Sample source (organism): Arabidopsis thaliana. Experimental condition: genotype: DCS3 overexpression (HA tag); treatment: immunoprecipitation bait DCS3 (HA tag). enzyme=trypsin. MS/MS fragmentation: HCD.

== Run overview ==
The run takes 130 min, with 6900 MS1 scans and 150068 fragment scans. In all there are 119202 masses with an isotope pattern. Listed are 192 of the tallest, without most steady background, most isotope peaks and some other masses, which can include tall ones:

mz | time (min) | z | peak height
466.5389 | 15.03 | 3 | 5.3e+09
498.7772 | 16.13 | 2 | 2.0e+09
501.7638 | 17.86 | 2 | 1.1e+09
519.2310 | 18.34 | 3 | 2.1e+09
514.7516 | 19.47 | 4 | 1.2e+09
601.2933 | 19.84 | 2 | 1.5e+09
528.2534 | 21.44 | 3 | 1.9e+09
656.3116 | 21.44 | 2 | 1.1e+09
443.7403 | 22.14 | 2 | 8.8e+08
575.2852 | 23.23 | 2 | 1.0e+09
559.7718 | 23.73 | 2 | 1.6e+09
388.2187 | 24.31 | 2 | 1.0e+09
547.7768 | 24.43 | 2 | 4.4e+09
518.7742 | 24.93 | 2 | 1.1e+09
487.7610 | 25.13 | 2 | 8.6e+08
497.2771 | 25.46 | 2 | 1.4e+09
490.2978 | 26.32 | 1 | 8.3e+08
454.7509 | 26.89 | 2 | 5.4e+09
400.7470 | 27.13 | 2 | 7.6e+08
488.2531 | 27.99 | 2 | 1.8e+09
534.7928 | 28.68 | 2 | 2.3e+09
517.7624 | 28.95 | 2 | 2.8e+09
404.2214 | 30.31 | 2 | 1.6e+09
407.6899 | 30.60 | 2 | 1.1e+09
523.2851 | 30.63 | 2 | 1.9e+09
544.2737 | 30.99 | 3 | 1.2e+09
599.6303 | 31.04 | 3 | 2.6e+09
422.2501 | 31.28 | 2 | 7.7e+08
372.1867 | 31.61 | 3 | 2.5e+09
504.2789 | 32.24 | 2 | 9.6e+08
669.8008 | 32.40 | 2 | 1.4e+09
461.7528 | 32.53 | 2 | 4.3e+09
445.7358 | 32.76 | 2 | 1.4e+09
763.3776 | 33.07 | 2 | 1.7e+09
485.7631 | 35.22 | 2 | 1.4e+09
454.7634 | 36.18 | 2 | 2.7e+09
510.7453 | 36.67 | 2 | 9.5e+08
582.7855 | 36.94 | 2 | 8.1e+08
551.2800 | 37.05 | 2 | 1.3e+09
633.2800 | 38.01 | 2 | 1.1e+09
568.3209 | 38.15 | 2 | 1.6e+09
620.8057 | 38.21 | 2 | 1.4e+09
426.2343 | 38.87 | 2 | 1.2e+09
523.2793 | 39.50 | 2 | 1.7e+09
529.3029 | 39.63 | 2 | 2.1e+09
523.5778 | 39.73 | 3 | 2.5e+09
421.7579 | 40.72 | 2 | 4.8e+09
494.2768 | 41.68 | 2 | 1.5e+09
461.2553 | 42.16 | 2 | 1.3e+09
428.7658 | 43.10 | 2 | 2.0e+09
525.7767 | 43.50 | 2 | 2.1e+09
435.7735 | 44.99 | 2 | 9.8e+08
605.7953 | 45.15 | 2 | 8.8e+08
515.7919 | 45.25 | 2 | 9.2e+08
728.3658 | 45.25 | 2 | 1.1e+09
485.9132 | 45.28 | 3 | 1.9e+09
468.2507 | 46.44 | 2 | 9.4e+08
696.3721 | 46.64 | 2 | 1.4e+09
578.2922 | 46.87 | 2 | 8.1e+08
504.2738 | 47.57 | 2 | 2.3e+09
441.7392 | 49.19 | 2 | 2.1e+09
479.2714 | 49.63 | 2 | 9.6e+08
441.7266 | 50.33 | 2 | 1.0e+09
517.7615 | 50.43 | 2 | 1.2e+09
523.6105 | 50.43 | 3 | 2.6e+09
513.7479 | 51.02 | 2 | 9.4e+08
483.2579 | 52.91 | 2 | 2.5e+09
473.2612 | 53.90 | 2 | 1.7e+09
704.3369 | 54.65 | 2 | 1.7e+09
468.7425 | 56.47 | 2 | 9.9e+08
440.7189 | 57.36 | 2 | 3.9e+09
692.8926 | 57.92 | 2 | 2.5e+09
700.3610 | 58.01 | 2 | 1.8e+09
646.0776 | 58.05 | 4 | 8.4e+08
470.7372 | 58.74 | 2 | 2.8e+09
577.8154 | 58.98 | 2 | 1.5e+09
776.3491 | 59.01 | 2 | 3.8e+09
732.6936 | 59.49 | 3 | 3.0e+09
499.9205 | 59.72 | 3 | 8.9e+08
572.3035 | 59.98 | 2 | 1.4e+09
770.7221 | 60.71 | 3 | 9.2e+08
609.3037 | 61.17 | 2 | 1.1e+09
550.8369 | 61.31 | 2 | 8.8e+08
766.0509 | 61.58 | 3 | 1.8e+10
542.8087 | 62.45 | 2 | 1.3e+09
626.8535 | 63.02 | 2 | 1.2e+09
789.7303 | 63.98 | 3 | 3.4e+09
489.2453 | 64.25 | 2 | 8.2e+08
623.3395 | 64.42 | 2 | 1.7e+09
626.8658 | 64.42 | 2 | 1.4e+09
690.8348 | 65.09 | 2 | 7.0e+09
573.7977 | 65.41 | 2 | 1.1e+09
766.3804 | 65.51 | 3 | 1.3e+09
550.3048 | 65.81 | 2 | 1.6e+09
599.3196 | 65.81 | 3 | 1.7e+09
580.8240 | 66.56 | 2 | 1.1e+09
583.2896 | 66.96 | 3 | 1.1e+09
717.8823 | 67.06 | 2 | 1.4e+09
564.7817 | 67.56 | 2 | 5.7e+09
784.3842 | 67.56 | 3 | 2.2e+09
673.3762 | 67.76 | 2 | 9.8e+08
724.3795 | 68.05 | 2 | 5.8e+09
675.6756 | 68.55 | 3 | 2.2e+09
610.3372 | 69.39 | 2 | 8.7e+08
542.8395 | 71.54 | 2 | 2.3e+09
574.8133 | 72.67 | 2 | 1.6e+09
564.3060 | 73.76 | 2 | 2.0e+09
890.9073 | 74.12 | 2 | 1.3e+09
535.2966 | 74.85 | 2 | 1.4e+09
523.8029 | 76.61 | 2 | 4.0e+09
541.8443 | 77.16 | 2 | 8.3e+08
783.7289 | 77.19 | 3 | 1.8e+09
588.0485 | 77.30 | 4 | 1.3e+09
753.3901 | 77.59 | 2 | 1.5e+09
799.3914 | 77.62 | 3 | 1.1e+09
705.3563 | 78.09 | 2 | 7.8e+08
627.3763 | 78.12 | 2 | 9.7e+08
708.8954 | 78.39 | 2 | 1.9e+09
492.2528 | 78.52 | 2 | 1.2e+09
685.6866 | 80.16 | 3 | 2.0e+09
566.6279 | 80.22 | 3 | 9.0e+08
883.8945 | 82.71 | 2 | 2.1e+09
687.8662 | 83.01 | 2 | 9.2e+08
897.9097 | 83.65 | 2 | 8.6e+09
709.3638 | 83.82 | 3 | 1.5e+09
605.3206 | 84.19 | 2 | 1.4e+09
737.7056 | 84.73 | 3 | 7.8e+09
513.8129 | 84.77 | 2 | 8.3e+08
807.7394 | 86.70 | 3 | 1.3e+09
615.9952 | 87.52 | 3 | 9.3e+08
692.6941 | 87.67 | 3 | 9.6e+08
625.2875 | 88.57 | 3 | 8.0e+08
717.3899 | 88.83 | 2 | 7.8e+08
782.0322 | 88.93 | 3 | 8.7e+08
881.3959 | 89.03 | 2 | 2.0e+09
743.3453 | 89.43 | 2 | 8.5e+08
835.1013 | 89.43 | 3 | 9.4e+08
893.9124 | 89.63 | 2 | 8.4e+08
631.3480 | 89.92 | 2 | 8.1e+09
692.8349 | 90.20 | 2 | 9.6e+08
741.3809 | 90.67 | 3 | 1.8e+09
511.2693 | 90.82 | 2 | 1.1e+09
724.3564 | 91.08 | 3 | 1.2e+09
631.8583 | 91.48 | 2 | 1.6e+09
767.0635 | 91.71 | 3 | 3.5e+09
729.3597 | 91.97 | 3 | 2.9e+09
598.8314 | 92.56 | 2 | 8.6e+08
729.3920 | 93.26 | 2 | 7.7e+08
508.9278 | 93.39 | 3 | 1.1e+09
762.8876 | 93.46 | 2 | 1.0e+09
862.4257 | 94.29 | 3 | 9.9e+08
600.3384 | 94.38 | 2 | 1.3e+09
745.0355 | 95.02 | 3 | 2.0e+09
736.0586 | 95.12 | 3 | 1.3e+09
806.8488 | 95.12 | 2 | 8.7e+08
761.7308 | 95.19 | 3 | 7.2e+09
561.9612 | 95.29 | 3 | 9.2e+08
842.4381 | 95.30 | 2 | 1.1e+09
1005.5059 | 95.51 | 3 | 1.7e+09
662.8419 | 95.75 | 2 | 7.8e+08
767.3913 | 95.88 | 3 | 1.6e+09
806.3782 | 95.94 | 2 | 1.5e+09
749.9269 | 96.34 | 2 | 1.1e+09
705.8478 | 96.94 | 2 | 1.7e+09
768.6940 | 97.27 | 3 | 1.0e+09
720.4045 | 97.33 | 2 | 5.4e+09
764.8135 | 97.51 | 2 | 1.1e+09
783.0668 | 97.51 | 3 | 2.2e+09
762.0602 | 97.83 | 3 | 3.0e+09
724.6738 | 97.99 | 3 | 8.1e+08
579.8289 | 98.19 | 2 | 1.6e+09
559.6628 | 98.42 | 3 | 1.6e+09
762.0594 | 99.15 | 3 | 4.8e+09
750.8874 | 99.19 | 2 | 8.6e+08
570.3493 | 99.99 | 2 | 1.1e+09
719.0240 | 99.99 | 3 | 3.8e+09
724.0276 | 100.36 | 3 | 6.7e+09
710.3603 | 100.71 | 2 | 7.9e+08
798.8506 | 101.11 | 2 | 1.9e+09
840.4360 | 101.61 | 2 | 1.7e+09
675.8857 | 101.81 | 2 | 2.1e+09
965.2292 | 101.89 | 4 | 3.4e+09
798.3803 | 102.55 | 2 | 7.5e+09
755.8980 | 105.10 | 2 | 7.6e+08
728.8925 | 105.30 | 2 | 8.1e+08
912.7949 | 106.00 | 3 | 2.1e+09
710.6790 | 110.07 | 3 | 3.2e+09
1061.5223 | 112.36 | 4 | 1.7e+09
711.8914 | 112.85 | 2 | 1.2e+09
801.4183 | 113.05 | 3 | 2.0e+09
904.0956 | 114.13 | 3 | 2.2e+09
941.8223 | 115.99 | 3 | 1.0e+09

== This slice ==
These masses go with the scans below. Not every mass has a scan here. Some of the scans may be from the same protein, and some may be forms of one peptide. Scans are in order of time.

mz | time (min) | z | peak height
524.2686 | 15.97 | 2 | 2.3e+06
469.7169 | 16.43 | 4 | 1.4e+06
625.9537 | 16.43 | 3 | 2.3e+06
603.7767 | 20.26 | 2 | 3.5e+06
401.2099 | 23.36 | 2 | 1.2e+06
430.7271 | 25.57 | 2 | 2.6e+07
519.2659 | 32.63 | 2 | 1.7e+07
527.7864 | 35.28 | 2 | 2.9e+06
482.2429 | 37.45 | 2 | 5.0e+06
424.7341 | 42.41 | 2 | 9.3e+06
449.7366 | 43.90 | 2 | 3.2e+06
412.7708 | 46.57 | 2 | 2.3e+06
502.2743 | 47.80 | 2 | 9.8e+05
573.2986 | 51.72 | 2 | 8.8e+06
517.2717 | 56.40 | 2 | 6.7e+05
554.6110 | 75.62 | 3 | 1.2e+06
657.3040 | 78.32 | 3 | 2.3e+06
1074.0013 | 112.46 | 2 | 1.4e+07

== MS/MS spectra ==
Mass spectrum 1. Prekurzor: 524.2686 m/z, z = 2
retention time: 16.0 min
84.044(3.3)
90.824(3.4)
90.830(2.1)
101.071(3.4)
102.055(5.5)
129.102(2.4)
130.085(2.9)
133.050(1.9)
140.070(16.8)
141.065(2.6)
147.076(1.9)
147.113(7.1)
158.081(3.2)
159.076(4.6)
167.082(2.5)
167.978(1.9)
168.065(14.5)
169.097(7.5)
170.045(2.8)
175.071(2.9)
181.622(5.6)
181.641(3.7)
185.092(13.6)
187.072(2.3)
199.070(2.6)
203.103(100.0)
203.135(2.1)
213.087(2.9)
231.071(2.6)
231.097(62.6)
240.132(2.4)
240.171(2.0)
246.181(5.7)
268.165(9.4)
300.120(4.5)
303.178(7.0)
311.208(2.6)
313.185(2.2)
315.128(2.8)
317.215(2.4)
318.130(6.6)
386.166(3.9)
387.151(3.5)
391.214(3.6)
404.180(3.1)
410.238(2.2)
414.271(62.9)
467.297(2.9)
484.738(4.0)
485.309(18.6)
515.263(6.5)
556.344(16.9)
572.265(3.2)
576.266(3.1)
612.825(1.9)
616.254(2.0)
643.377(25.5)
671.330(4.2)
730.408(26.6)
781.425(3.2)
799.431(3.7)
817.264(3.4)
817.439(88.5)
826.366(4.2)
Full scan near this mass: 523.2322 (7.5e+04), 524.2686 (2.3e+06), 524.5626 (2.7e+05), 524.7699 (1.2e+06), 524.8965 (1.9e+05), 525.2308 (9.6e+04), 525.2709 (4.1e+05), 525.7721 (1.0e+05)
Candidate: TESSSAAPAVK
Est. probability: 0.99
Protein: Photosystem I reaction center subunit II-2, chloroplastic (PSAD2, Q9SA56)
Interpreted peaks:
84.044,imm. E-H2O
102.055,imm. E
129.102,y1-H2O
130.085,y1-NH3
141.065,int SA-H2O
147.076,int SS-CO
147.113,y1
159.076,int SA
169.097,int AP
175.071,int SS
203.103,a2
213.087,b2-H2O
231.097,b2
240.132,int AAP
246.181,y2
268.165,int PAV
300.120,b3-H2O
313.185,y7-H2O++
317.215,y3
318.130,b3
387.151,b4-H2O
414.271,y4
485.309,y5
515.263,p-H2O++
556.344,y6
616.254,b7-H2O
643.377,y7
730.408,y8
799.431,y9-H2O
817.439,y9

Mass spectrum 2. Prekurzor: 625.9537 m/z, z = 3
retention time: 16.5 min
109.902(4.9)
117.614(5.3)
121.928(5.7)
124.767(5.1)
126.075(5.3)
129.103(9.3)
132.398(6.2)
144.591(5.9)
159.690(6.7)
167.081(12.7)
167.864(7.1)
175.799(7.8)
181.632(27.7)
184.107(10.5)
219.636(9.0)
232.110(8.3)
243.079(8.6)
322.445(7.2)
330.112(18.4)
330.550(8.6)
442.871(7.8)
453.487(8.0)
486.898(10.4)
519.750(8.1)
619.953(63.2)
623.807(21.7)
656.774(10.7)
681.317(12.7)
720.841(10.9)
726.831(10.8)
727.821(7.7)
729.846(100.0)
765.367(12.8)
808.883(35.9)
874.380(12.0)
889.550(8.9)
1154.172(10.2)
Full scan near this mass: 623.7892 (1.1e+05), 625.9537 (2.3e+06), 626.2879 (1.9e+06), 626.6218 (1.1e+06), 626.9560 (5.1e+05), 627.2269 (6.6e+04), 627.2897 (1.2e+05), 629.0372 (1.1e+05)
Candidate: QMSAPDQEAERNDKEK
Est. probability: 0.90
Protein: Eukaryotic translation initiation factor isoform 4G-1 (EIF(ISO)4G1, Q93ZT6)
Interpreted peaks:
129.103,y1-H2O
232.110,a2
243.079,b2-NH3
330.112,b3-NH3
619.953,p-H2O+++
623.807,y10++
681.317,y11++
720.841,y12-H2O++
729.846,y12++
765.367,y13++
808.883,y14++

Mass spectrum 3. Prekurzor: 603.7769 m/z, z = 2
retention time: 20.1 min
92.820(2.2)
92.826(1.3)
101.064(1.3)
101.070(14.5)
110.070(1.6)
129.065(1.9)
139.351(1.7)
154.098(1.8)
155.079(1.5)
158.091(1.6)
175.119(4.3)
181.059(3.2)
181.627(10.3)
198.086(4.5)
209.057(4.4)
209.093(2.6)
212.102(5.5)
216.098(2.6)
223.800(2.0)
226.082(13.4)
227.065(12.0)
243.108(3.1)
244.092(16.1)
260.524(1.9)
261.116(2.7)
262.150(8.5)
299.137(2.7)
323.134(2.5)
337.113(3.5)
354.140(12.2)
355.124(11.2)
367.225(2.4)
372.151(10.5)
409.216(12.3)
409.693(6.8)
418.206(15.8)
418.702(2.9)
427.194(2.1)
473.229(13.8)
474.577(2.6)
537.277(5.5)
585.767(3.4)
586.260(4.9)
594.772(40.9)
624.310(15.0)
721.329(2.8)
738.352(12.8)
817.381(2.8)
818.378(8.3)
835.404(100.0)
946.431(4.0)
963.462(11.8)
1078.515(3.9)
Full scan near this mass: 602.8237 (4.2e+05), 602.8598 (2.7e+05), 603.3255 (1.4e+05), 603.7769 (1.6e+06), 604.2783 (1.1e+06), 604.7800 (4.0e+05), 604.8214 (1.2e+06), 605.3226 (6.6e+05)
Candidate: QDQPNSQFSR
Est. probability: 0.99
Protein: Eukaryotic translation initiation factor isoform 4G-1 (EIF(ISO)4G1, Q93ZT6)
Interpreted peaks:
101.070,a1
158.091,y1-NH3
175.119,y1
212.102,int PN
216.098,a2
226.082,b2-H2O
227.065,b2-NH3
244.092,b2
262.150,y2
299.137,int PNS
354.140,b3-H2O
355.124,b3-NH3
372.151,b3
409.216,y3
409.693,y7-NH3++
418.206,y7++
427.194,int QPNS
473.229,y8-H2O++
537.277,y4
594.772,p-H2O++
624.310,y5
721.329,y6-NH3
738.352,y6
818.378,y7-NH3
835.404,y7
946.431,y8-NH3
963.462,y8

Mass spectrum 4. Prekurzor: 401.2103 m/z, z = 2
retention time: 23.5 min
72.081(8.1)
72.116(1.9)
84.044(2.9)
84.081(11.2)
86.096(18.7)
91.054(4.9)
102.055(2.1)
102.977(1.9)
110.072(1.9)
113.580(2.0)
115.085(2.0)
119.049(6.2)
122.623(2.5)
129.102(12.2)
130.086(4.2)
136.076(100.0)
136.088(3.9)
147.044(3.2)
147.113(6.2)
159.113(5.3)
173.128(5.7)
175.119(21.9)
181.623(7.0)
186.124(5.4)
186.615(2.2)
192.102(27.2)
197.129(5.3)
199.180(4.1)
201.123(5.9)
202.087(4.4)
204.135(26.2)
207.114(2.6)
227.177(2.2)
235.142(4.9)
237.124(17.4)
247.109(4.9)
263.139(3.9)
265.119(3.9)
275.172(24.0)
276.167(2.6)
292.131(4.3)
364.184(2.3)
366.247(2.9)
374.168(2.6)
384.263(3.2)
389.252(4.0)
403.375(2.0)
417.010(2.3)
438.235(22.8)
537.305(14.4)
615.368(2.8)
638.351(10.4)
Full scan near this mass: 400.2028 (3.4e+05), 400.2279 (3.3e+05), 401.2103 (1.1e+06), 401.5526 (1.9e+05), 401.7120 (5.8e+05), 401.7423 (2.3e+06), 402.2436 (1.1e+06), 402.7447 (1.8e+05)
Candidate: YTVYAGK
Est. probability: 0.99
Protein: NADH-ubiquinone oxidoreductase chain 6 (ND6, P60497)
Interpreted peaks:
72.081,imm. V
84.081,imm. K-NH3
129.102,y1-H2O
130.086,y1-NH3
136.076,imm. Y
147.113,y1
173.128,int TV-CO
186.124,y2-H2O
201.123,int TV
204.135,y2
235.142,int VY-CO
237.124,a2
247.109,b2-H2O
263.139,int VY
265.119,b2
275.172,y3
292.131,int YAG
364.184,b3
438.235,y4
537.305,y5
638.351,y6

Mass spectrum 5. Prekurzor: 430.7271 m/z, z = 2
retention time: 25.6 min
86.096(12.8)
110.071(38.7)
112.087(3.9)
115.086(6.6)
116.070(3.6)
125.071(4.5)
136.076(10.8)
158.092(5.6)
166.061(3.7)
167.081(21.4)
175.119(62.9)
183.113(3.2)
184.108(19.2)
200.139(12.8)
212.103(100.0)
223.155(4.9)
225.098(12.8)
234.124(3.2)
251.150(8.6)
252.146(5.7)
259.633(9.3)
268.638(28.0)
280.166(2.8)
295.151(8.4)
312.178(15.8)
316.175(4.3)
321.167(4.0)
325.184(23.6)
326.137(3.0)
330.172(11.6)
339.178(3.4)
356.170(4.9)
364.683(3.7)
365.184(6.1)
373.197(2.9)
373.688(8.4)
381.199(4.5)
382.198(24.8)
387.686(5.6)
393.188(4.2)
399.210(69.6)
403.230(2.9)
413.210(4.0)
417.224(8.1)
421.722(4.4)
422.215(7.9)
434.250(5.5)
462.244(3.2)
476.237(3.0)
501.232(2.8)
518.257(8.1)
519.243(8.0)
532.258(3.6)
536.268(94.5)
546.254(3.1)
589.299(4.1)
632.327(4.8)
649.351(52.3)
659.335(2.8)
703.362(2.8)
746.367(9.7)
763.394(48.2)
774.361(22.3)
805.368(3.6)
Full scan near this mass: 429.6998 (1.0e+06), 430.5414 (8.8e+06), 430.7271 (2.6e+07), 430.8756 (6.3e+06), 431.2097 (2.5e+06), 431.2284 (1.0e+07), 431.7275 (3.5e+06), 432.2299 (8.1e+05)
Candidate: PNLHSHR
Est. probability: 0.50
Could also be: PNLSHHR (0.20)
The peaks leave doubt about the order of one residue pair.
Interpreted peaks, taking the likeliest candidate:
86.096,imm. L/I
110.071,imm. H
112.087,imm. R-NH3
158.092,y1-NH3
175.119,y1
184.108,a2
212.103,b2
223.155,int LH-CO
225.098,int HS
251.150,int LH
259.633,y4-H2O++
268.638,y4++
295.151,y2-NH3
312.178,y2
316.175,y5-H2O++
325.184,b3
373.197,y6-H2O++
373.688,y6-NH3++
381.199,y3-H2O
382.198,y6++
399.210,y3
421.722,p-H2O++
422.215,p-NH3++
434.250,a4
462.244,b4
518.257,y4-H2O
519.243,y4-NH3
536.268,y4
632.327,y5-NH3
649.351,y5
746.367,y6-NH3
763.394,y6

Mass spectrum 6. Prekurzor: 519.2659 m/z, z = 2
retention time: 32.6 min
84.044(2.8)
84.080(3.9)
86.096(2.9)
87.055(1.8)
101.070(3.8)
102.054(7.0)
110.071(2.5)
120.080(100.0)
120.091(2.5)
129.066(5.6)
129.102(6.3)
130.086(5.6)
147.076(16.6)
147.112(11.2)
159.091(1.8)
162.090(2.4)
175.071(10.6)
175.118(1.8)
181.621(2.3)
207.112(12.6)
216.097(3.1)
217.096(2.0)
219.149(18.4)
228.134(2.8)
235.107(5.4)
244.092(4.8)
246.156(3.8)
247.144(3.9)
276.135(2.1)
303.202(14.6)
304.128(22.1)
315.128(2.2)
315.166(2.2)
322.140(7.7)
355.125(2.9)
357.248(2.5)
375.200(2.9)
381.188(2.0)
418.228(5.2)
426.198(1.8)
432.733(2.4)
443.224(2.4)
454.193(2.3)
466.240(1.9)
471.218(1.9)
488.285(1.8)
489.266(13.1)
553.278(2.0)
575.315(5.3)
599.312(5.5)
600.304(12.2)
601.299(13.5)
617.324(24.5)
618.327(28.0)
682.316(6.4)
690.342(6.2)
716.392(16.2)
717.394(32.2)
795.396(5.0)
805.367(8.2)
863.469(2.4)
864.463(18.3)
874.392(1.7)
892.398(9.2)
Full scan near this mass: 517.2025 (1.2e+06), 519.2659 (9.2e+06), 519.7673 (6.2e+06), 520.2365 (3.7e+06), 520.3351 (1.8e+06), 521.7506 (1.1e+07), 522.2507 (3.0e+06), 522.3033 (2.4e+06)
Candidate: SSFVQADGVK
Est. probability: 0.99
Protein: V-type proton ATPase subunit H (VHA-H, Q9LX65)
Interpreted peaks:
84.044,imm. Q-NH3
84.080,imm. K-NH3
101.070,imm. Q
120.080,imm. F
129.102,y1-H2O
130.086,y1-NH3
147.076,a2
147.112,y1
175.071,b2
207.112,int SF-CO
217.096,int SF-H2O
219.149,int FV-CO
228.134,int VQ
235.107,int SF
244.092,int ADG
247.144,int FV
303.202,y3
304.128,b3-H2O
315.128,int QAD
322.140,b3
375.200,int FVQ
418.228,y4
489.266,y5
599.312,y6-H2O
617.324,y6
716.392,y7
874.392,b9-NH3

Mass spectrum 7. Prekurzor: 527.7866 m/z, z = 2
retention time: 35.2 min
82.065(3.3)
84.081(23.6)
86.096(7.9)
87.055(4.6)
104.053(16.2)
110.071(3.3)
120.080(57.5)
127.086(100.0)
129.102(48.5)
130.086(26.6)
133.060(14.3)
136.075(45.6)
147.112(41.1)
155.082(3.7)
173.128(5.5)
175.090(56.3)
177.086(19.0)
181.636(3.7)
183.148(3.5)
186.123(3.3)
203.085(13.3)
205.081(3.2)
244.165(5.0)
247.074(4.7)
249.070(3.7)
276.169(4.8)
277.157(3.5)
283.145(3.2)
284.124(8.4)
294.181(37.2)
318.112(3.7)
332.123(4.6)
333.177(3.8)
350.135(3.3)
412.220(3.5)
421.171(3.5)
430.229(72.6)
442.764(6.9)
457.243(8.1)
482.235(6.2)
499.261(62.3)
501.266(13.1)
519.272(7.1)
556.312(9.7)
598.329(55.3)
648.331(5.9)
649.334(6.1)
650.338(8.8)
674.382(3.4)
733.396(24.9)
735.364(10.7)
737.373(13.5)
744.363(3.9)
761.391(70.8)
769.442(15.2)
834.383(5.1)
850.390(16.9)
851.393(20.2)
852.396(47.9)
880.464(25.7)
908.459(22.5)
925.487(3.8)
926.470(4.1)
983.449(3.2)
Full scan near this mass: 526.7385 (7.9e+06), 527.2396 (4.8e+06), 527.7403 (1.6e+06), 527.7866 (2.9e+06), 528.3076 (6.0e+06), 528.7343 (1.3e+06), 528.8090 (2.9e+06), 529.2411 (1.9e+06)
Candidate: RINDVYFK
Est. probability: 0.95
Protein: Eukaryotic translation initiation factor isoform 4G-1 (EIF(ISO)4G1, Q93ZT6)
Interpreted peaks:
84.081,imm. K-NH3
86.096,imm. L/I
87.055,imm. N
120.080,imm. F
129.102,y1-H2O
130.086,y1-NH3
136.075,imm. Y
147.112,y1
276.169,y2-H2O
277.157,y2-NH3
294.181,y2
457.243,y3
482.235,b4-NH3
499.261,b4
519.272,p-NH3++
556.312,y4
598.329,b5
733.396,a6
744.363,b6-NH3
761.391,b6
880.464,a7
908.459,b7
Probable second peptide in the scan: AMDSFAPGEK, 2+, precursor 526.74. Ions: b2 203.085, b3 318.112, y3 333.177, y4 430.229, y5 501.266, y6 648.331, y7 735.364, y8 850.390

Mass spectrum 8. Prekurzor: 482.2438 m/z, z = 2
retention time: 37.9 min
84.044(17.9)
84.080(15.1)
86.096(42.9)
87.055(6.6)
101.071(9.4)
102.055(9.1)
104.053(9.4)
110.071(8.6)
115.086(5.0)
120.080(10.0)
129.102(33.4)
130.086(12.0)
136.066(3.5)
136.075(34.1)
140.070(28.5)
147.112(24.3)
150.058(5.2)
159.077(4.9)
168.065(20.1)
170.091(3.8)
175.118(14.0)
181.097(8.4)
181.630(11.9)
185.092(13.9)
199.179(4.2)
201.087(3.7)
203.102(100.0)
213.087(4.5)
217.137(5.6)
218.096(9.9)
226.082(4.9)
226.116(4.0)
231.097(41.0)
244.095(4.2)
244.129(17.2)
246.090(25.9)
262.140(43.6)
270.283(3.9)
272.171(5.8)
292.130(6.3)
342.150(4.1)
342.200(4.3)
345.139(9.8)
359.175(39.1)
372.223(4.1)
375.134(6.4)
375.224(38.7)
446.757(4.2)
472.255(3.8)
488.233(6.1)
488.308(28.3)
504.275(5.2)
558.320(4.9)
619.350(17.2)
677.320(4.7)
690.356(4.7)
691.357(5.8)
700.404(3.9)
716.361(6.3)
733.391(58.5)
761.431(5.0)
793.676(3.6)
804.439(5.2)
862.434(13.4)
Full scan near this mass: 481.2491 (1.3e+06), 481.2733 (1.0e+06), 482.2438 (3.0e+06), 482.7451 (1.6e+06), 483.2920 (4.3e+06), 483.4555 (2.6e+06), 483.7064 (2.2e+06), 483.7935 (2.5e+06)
Candidate: TENMLLDK
Est. probability: 0.99
Protein: Serine/threonine-protein kinase 52 (CBC2, Q9FGB1) (or a close relative)
Interpreted peaks:
84.044,imm. E-H2O
84.080,imm. K-NH3
86.096,imm. L/I
87.055,imm. N
102.055,imm. E
104.053,imm. M
129.102,y1-H2O
130.086,y1-NH3
147.112,y1
203.102,a2
213.087,b2-H2O
218.096,int NM-CO
231.097,b2
244.129,y2-H2O
246.090,int NM
262.140,y2
342.200,int LLD
345.139,b3
359.175,int NML
375.134,int ENM
375.224,y3
472.255,int NMLL
488.308,y4
619.350,y5
716.361,y6-NH3
733.391,y6
862.434,y7

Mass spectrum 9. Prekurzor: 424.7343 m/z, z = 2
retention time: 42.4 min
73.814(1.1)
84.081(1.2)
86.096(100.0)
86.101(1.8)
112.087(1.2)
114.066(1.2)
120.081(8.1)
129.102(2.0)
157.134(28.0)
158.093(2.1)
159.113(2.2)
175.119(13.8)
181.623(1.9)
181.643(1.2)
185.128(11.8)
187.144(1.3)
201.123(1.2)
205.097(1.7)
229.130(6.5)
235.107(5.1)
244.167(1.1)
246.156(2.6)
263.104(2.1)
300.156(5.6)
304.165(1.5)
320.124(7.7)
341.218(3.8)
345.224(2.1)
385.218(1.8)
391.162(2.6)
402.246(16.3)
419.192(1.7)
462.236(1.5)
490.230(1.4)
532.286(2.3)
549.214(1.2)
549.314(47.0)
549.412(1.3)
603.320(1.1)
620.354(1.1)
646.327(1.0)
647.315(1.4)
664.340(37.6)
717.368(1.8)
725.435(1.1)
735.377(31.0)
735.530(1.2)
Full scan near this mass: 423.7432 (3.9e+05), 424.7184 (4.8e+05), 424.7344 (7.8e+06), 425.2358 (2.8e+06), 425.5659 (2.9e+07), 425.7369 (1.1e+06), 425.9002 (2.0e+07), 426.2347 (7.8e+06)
Candidate: IADFGVAR
Est. probability: 0.99
Protein: Serine/threonine-protein kinase 52 (CBC2, Q9FGB1) (or a close relative)
Interpreted peaks:
86.096,imm. L/I
112.087,imm. R-NH3
120.081,imm. F
157.134,a2
158.093,y1-NH3
175.119,y1
185.128,b2
205.097,int FG
229.130,y2-NH3
235.107,int DF-CO
246.156,y2
263.104,int DF
300.156,b3
304.165,int FGV
320.124,int DFG
345.224,y3
385.218,y4-NH3
391.162,int ADFG
402.246,y4
419.192,int DFGV
532.286,y5-NH3
549.314,y5
646.327,y6-H2O
647.315,y6-NH3
664.340,y6
717.368,y7-H2O
735.377,y7

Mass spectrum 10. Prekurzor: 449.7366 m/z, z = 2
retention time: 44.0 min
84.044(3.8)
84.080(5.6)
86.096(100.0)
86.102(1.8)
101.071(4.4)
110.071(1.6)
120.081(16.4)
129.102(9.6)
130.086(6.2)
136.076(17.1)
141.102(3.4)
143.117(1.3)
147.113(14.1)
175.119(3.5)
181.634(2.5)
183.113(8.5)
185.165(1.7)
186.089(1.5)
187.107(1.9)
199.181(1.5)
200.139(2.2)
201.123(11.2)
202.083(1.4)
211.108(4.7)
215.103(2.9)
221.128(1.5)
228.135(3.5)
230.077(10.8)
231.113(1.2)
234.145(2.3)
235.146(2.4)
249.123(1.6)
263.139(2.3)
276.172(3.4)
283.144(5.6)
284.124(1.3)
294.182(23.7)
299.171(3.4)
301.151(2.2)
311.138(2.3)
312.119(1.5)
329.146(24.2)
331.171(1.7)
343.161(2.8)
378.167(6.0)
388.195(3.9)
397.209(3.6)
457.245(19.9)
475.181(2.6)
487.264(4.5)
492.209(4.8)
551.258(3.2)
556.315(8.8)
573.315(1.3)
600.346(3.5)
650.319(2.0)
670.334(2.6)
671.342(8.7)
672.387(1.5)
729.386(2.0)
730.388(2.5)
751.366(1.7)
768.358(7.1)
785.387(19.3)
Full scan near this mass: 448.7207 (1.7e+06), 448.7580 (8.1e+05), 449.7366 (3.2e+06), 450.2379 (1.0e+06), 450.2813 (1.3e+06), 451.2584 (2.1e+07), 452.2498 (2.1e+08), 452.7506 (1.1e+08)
Against scan 7, this peptide measures about 156.10 Da lighter. Recurring here: scan 7's y1, y2, y3 and y4. Shifted by that mass: that scan's b4 to 343.161 (b3 here).
Candidate: INDVYFK
Est. probability: 0.95
Protein: Eukaryotic translation initiation factor isoform 4G-1 (EIF(ISO)4G1, Q93ZT6)
Interpreted peaks:
84.080,imm. K-NH3
86.096,imm. L/I
120.081,imm. F
129.102,y1-H2O
130.086,y1-NH3
136.076,imm. Y
147.113,y1
187.107,int DV-CO
200.139,a2
202.083,int ND-CO
211.108,b2-NH3
215.103,int DV
228.135,b2
230.077,int ND
235.146,int VY-CO
263.139,int VY
276.172,y2-H2O
283.144,int YF-CO
294.182,y2
311.138,int YF
329.146,int NDV
343.161,b3
378.167,int DVY
457.245,y3
492.209,int NDVY
556.315,y4
671.342,y5
768.358,y6-NH3
785.387,y6

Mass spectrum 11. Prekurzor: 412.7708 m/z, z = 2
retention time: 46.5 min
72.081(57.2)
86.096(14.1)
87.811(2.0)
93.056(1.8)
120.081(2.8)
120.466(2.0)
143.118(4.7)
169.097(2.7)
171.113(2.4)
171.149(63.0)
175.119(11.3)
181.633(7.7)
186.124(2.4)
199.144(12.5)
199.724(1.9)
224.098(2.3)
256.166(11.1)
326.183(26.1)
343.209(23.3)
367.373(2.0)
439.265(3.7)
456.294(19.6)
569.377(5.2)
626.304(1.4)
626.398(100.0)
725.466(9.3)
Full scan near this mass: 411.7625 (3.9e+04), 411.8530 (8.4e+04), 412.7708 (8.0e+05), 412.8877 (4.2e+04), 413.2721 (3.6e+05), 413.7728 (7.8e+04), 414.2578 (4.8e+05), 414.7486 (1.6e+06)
Candidate: VVGIIPAR
Est. probability: 0.99
Protein: 3-deoxy-manno-octulosonate cytidylyltransferase, mitochondrial (KDSB, Q9C920)
Interpreted peaks:
72.081,imm. V
86.096,imm. L/I
143.118,int GI-CO
169.097,int PA
171.113,int GI
171.149,a2
175.119,y1
199.144,b2
256.166,b3
326.183,y3-NH3
343.209,y3
439.265,y4-NH3
456.294,y4
569.377,y5
626.398,y6
725.466,y7

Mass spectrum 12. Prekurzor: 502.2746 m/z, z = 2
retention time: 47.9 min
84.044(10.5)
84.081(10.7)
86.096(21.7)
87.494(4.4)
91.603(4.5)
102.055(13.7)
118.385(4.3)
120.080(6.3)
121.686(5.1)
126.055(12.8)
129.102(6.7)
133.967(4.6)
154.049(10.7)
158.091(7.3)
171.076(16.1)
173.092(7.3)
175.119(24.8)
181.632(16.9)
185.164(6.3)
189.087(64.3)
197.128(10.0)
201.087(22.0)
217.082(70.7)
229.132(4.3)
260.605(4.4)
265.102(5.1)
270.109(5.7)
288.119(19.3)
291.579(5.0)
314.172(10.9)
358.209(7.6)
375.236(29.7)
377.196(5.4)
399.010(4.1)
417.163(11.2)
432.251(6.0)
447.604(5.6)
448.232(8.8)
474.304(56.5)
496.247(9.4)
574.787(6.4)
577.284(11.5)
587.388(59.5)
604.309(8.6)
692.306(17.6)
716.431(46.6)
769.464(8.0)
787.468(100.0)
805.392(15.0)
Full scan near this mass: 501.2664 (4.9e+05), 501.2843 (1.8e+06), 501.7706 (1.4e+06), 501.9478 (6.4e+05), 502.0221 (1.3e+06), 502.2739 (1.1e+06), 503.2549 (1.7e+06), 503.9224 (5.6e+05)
Candidate: SEAEIVSLR
Est. probability: 0.99
Protein: Serine/threonine-protein kinase 52 (CBC2, Q9FGB1)
Interpreted peaks:
84.044,imm. E-H2O
86.096,imm. L/I
102.055,imm. E
158.091,y1-NH3
173.092,int EA-CO
175.119,y1
189.087,a2
201.087,int EA
217.082,b2
270.109,b3-H2O
288.119,b3
314.172,int AEI
358.209,y3-NH3
375.236,y3
417.163,b4
474.304,y4
587.388,y5
716.431,y6
769.464,y7-H2O
787.468,y7

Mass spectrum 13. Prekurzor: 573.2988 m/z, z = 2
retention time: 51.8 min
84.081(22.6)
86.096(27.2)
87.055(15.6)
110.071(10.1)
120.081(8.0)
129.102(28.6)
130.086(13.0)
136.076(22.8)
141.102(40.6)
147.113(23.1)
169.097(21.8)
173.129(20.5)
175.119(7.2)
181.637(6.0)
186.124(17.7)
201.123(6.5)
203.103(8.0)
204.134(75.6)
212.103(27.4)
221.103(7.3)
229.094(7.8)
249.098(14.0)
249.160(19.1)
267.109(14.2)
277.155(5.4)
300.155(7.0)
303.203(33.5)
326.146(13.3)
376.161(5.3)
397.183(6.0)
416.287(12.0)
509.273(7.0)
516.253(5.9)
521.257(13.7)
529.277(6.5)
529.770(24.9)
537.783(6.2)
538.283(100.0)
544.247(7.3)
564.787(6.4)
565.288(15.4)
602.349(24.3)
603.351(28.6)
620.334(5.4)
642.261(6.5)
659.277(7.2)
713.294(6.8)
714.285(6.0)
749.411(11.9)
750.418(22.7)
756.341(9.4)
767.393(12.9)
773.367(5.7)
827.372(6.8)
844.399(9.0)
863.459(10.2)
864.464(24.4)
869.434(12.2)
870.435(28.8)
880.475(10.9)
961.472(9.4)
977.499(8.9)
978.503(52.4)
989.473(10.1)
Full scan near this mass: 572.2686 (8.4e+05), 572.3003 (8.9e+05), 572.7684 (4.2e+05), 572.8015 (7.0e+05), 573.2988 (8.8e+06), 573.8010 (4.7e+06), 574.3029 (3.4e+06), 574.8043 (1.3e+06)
Candidate: APNNFGEIVGK
Est. probability: 0.99
Protein: Eukaryotic translation initiation factor isoform 4G-1 (EIF(ISO)4G1, Q93ZT6)
Interpreted peaks:
84.081,imm. K-NH3
86.096,imm. L/I
87.055,imm. N
120.081,imm. F
129.102,y1-H2O
130.086,y1-NH3
141.102,a2
147.113,y1
169.097,b2
186.124,y2-H2O
204.134,y2
300.155,int GEI
303.203,y3
326.146,int PNN
376.161,int NNF
397.183,b4
416.287,y4
516.253,a5
537.783,y10++
544.247,b5
564.787,p-NH3++
602.349,y6
659.277,int PNNFGE
713.294,b7-NH3
749.411,y7
863.459,y8
977.499,y9

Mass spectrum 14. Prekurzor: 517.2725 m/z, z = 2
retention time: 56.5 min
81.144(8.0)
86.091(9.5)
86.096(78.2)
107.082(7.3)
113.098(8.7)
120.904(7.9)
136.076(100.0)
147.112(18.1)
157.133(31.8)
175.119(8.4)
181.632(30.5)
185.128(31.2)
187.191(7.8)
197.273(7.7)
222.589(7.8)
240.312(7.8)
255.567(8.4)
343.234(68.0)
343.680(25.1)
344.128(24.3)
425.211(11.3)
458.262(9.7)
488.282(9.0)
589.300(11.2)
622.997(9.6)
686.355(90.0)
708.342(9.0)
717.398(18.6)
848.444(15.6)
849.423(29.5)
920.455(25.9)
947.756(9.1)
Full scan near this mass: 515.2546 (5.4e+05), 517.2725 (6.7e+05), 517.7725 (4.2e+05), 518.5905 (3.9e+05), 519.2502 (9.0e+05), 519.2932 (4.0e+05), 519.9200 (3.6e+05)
Candidate: IAYPMDPVK
Est. probability: 0.99
Protein: YTH domain-containing family protein (YUP8H12R.13, O64526)
Interpreted peaks:
86.096,imm. L/I
136.076,imm. Y
147.112,y1
157.133,a2
185.128,b2
343.234,y3
343.680,y6++
344.128,int PMD
425.211,y7++
458.262,y4
589.300,y5
686.355,y6
849.423,y7
920.455,y8

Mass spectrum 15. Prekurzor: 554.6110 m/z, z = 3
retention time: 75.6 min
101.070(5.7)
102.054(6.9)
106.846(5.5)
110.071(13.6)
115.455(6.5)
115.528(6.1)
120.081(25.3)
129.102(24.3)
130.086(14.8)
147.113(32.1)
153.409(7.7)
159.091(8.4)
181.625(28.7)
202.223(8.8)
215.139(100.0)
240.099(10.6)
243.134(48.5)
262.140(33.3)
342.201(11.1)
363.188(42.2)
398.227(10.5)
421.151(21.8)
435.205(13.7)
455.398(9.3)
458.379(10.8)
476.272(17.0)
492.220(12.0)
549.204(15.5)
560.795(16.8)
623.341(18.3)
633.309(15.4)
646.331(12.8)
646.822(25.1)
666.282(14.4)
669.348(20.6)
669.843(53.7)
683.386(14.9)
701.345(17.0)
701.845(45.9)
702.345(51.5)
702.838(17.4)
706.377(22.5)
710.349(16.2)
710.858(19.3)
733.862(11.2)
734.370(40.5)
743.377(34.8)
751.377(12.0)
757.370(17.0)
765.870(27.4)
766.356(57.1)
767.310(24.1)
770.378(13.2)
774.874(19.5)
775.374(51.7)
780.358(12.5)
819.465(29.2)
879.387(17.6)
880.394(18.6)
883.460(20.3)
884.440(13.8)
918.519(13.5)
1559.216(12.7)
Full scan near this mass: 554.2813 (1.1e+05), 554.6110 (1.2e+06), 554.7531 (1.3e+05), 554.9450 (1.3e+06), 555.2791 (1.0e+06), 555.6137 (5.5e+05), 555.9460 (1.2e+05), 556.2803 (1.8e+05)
Candidate: no confident match

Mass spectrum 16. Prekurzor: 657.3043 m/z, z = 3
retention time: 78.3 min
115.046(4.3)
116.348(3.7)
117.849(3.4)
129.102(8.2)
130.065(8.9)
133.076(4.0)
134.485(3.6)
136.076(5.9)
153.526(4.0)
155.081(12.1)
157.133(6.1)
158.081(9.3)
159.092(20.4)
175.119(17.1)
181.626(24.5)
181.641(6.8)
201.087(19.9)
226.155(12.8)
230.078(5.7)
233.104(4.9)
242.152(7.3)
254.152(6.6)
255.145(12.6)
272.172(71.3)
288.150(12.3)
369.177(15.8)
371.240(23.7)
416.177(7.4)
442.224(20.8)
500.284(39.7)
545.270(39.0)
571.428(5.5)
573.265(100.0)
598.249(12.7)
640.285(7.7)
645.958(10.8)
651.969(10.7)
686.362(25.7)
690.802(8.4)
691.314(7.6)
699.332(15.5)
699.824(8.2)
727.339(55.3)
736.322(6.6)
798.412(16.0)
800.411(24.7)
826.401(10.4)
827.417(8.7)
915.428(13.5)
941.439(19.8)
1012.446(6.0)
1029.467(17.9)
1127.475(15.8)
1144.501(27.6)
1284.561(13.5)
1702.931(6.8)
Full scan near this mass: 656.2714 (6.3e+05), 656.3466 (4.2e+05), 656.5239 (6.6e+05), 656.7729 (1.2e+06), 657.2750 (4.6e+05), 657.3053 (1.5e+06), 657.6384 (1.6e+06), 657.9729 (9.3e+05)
Candidate: RMPGMPGVDNDNWEVPR
Est. probability: 0.99
Protein: Eukaryotic translation initiation factor isoform 4G-1 (EIF(ISO)4G1, Q93ZT6)
Interpreted peaks:
155.081,int PG
159.092,imm. W
175.119,y1
230.078,int DN
254.152,int PGV
255.145,y2-NH3
272.172,y2
288.150,b2
369.177,int PGVD
371.240,y3
442.224,b4
500.284,y4
545.270,a5
573.265,b5
598.249,int PGVDND
686.362,y5
699.332,y12++
727.339,b7
798.412,a8
800.411,y6
826.401,b8
915.428,y7
941.439,b9
1012.446,y8-NH3
1029.467,y8
1127.475,y9-NH3
1144.501,y9
1284.561,b12

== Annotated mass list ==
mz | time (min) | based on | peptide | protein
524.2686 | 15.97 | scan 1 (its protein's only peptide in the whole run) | TESSSAAPAVK | PSAD2 (rests on one peptide)
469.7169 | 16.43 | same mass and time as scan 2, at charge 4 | QMSAPDQEAERNDKEK | EIF(ISO)4G1
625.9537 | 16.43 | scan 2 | QMSAPDQEAERNDKEK | EIF(ISO)4G1
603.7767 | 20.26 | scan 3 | QDQPNSQFSR | EIF(ISO)4G1
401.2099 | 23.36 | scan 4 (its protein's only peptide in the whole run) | YTVYAGK | ND6 (rests on one peptide)
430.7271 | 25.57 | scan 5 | PNLHSHR (uncertain) | -
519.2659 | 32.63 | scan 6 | SSFVQADGVK | VHA-H
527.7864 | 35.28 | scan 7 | RINDVYFK | EIF(ISO)4G1
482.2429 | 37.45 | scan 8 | TENMLLDK | CBC2 (or a close relative)
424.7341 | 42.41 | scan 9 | IADFGVAR | CBC2 (or a close relative)
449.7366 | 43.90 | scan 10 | INDVYFK | EIF(ISO)4G1
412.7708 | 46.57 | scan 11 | VVGIIPAR | KDSB
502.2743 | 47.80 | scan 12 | SEAEIVSLR | CBC2
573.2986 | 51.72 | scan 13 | APNNFGEIVGK | EIF(ISO)4G1
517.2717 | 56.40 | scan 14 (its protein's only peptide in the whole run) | IAYPMDPVK | YUP8H12R.13 (rests on one peptide)
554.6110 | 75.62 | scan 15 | unknown | -
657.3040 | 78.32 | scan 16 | RMPGMPGVDNDNWEVPR | EIF(ISO)4G1
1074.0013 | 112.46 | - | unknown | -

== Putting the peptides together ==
- Scans 2, 3, 7, 10, 13 and 16: 6 peptides of Eukaryotic translation initiation factor isoform 4G-1 (EIF(ISO)4G1, Q93ZT6). These scans cover residues 171-180, 320-335, 405-412, 511-527 and 711-721 of its 780 residues.
- Scans 8, 9 and 12: 3 peptides of Serine/threonine-protein kinase 52 (CBC2, Q9FGB1). These scans cover residues 120-128, 230-237 and 243-250 of its 385 residues. 2 of the peptides could also come from a close relative.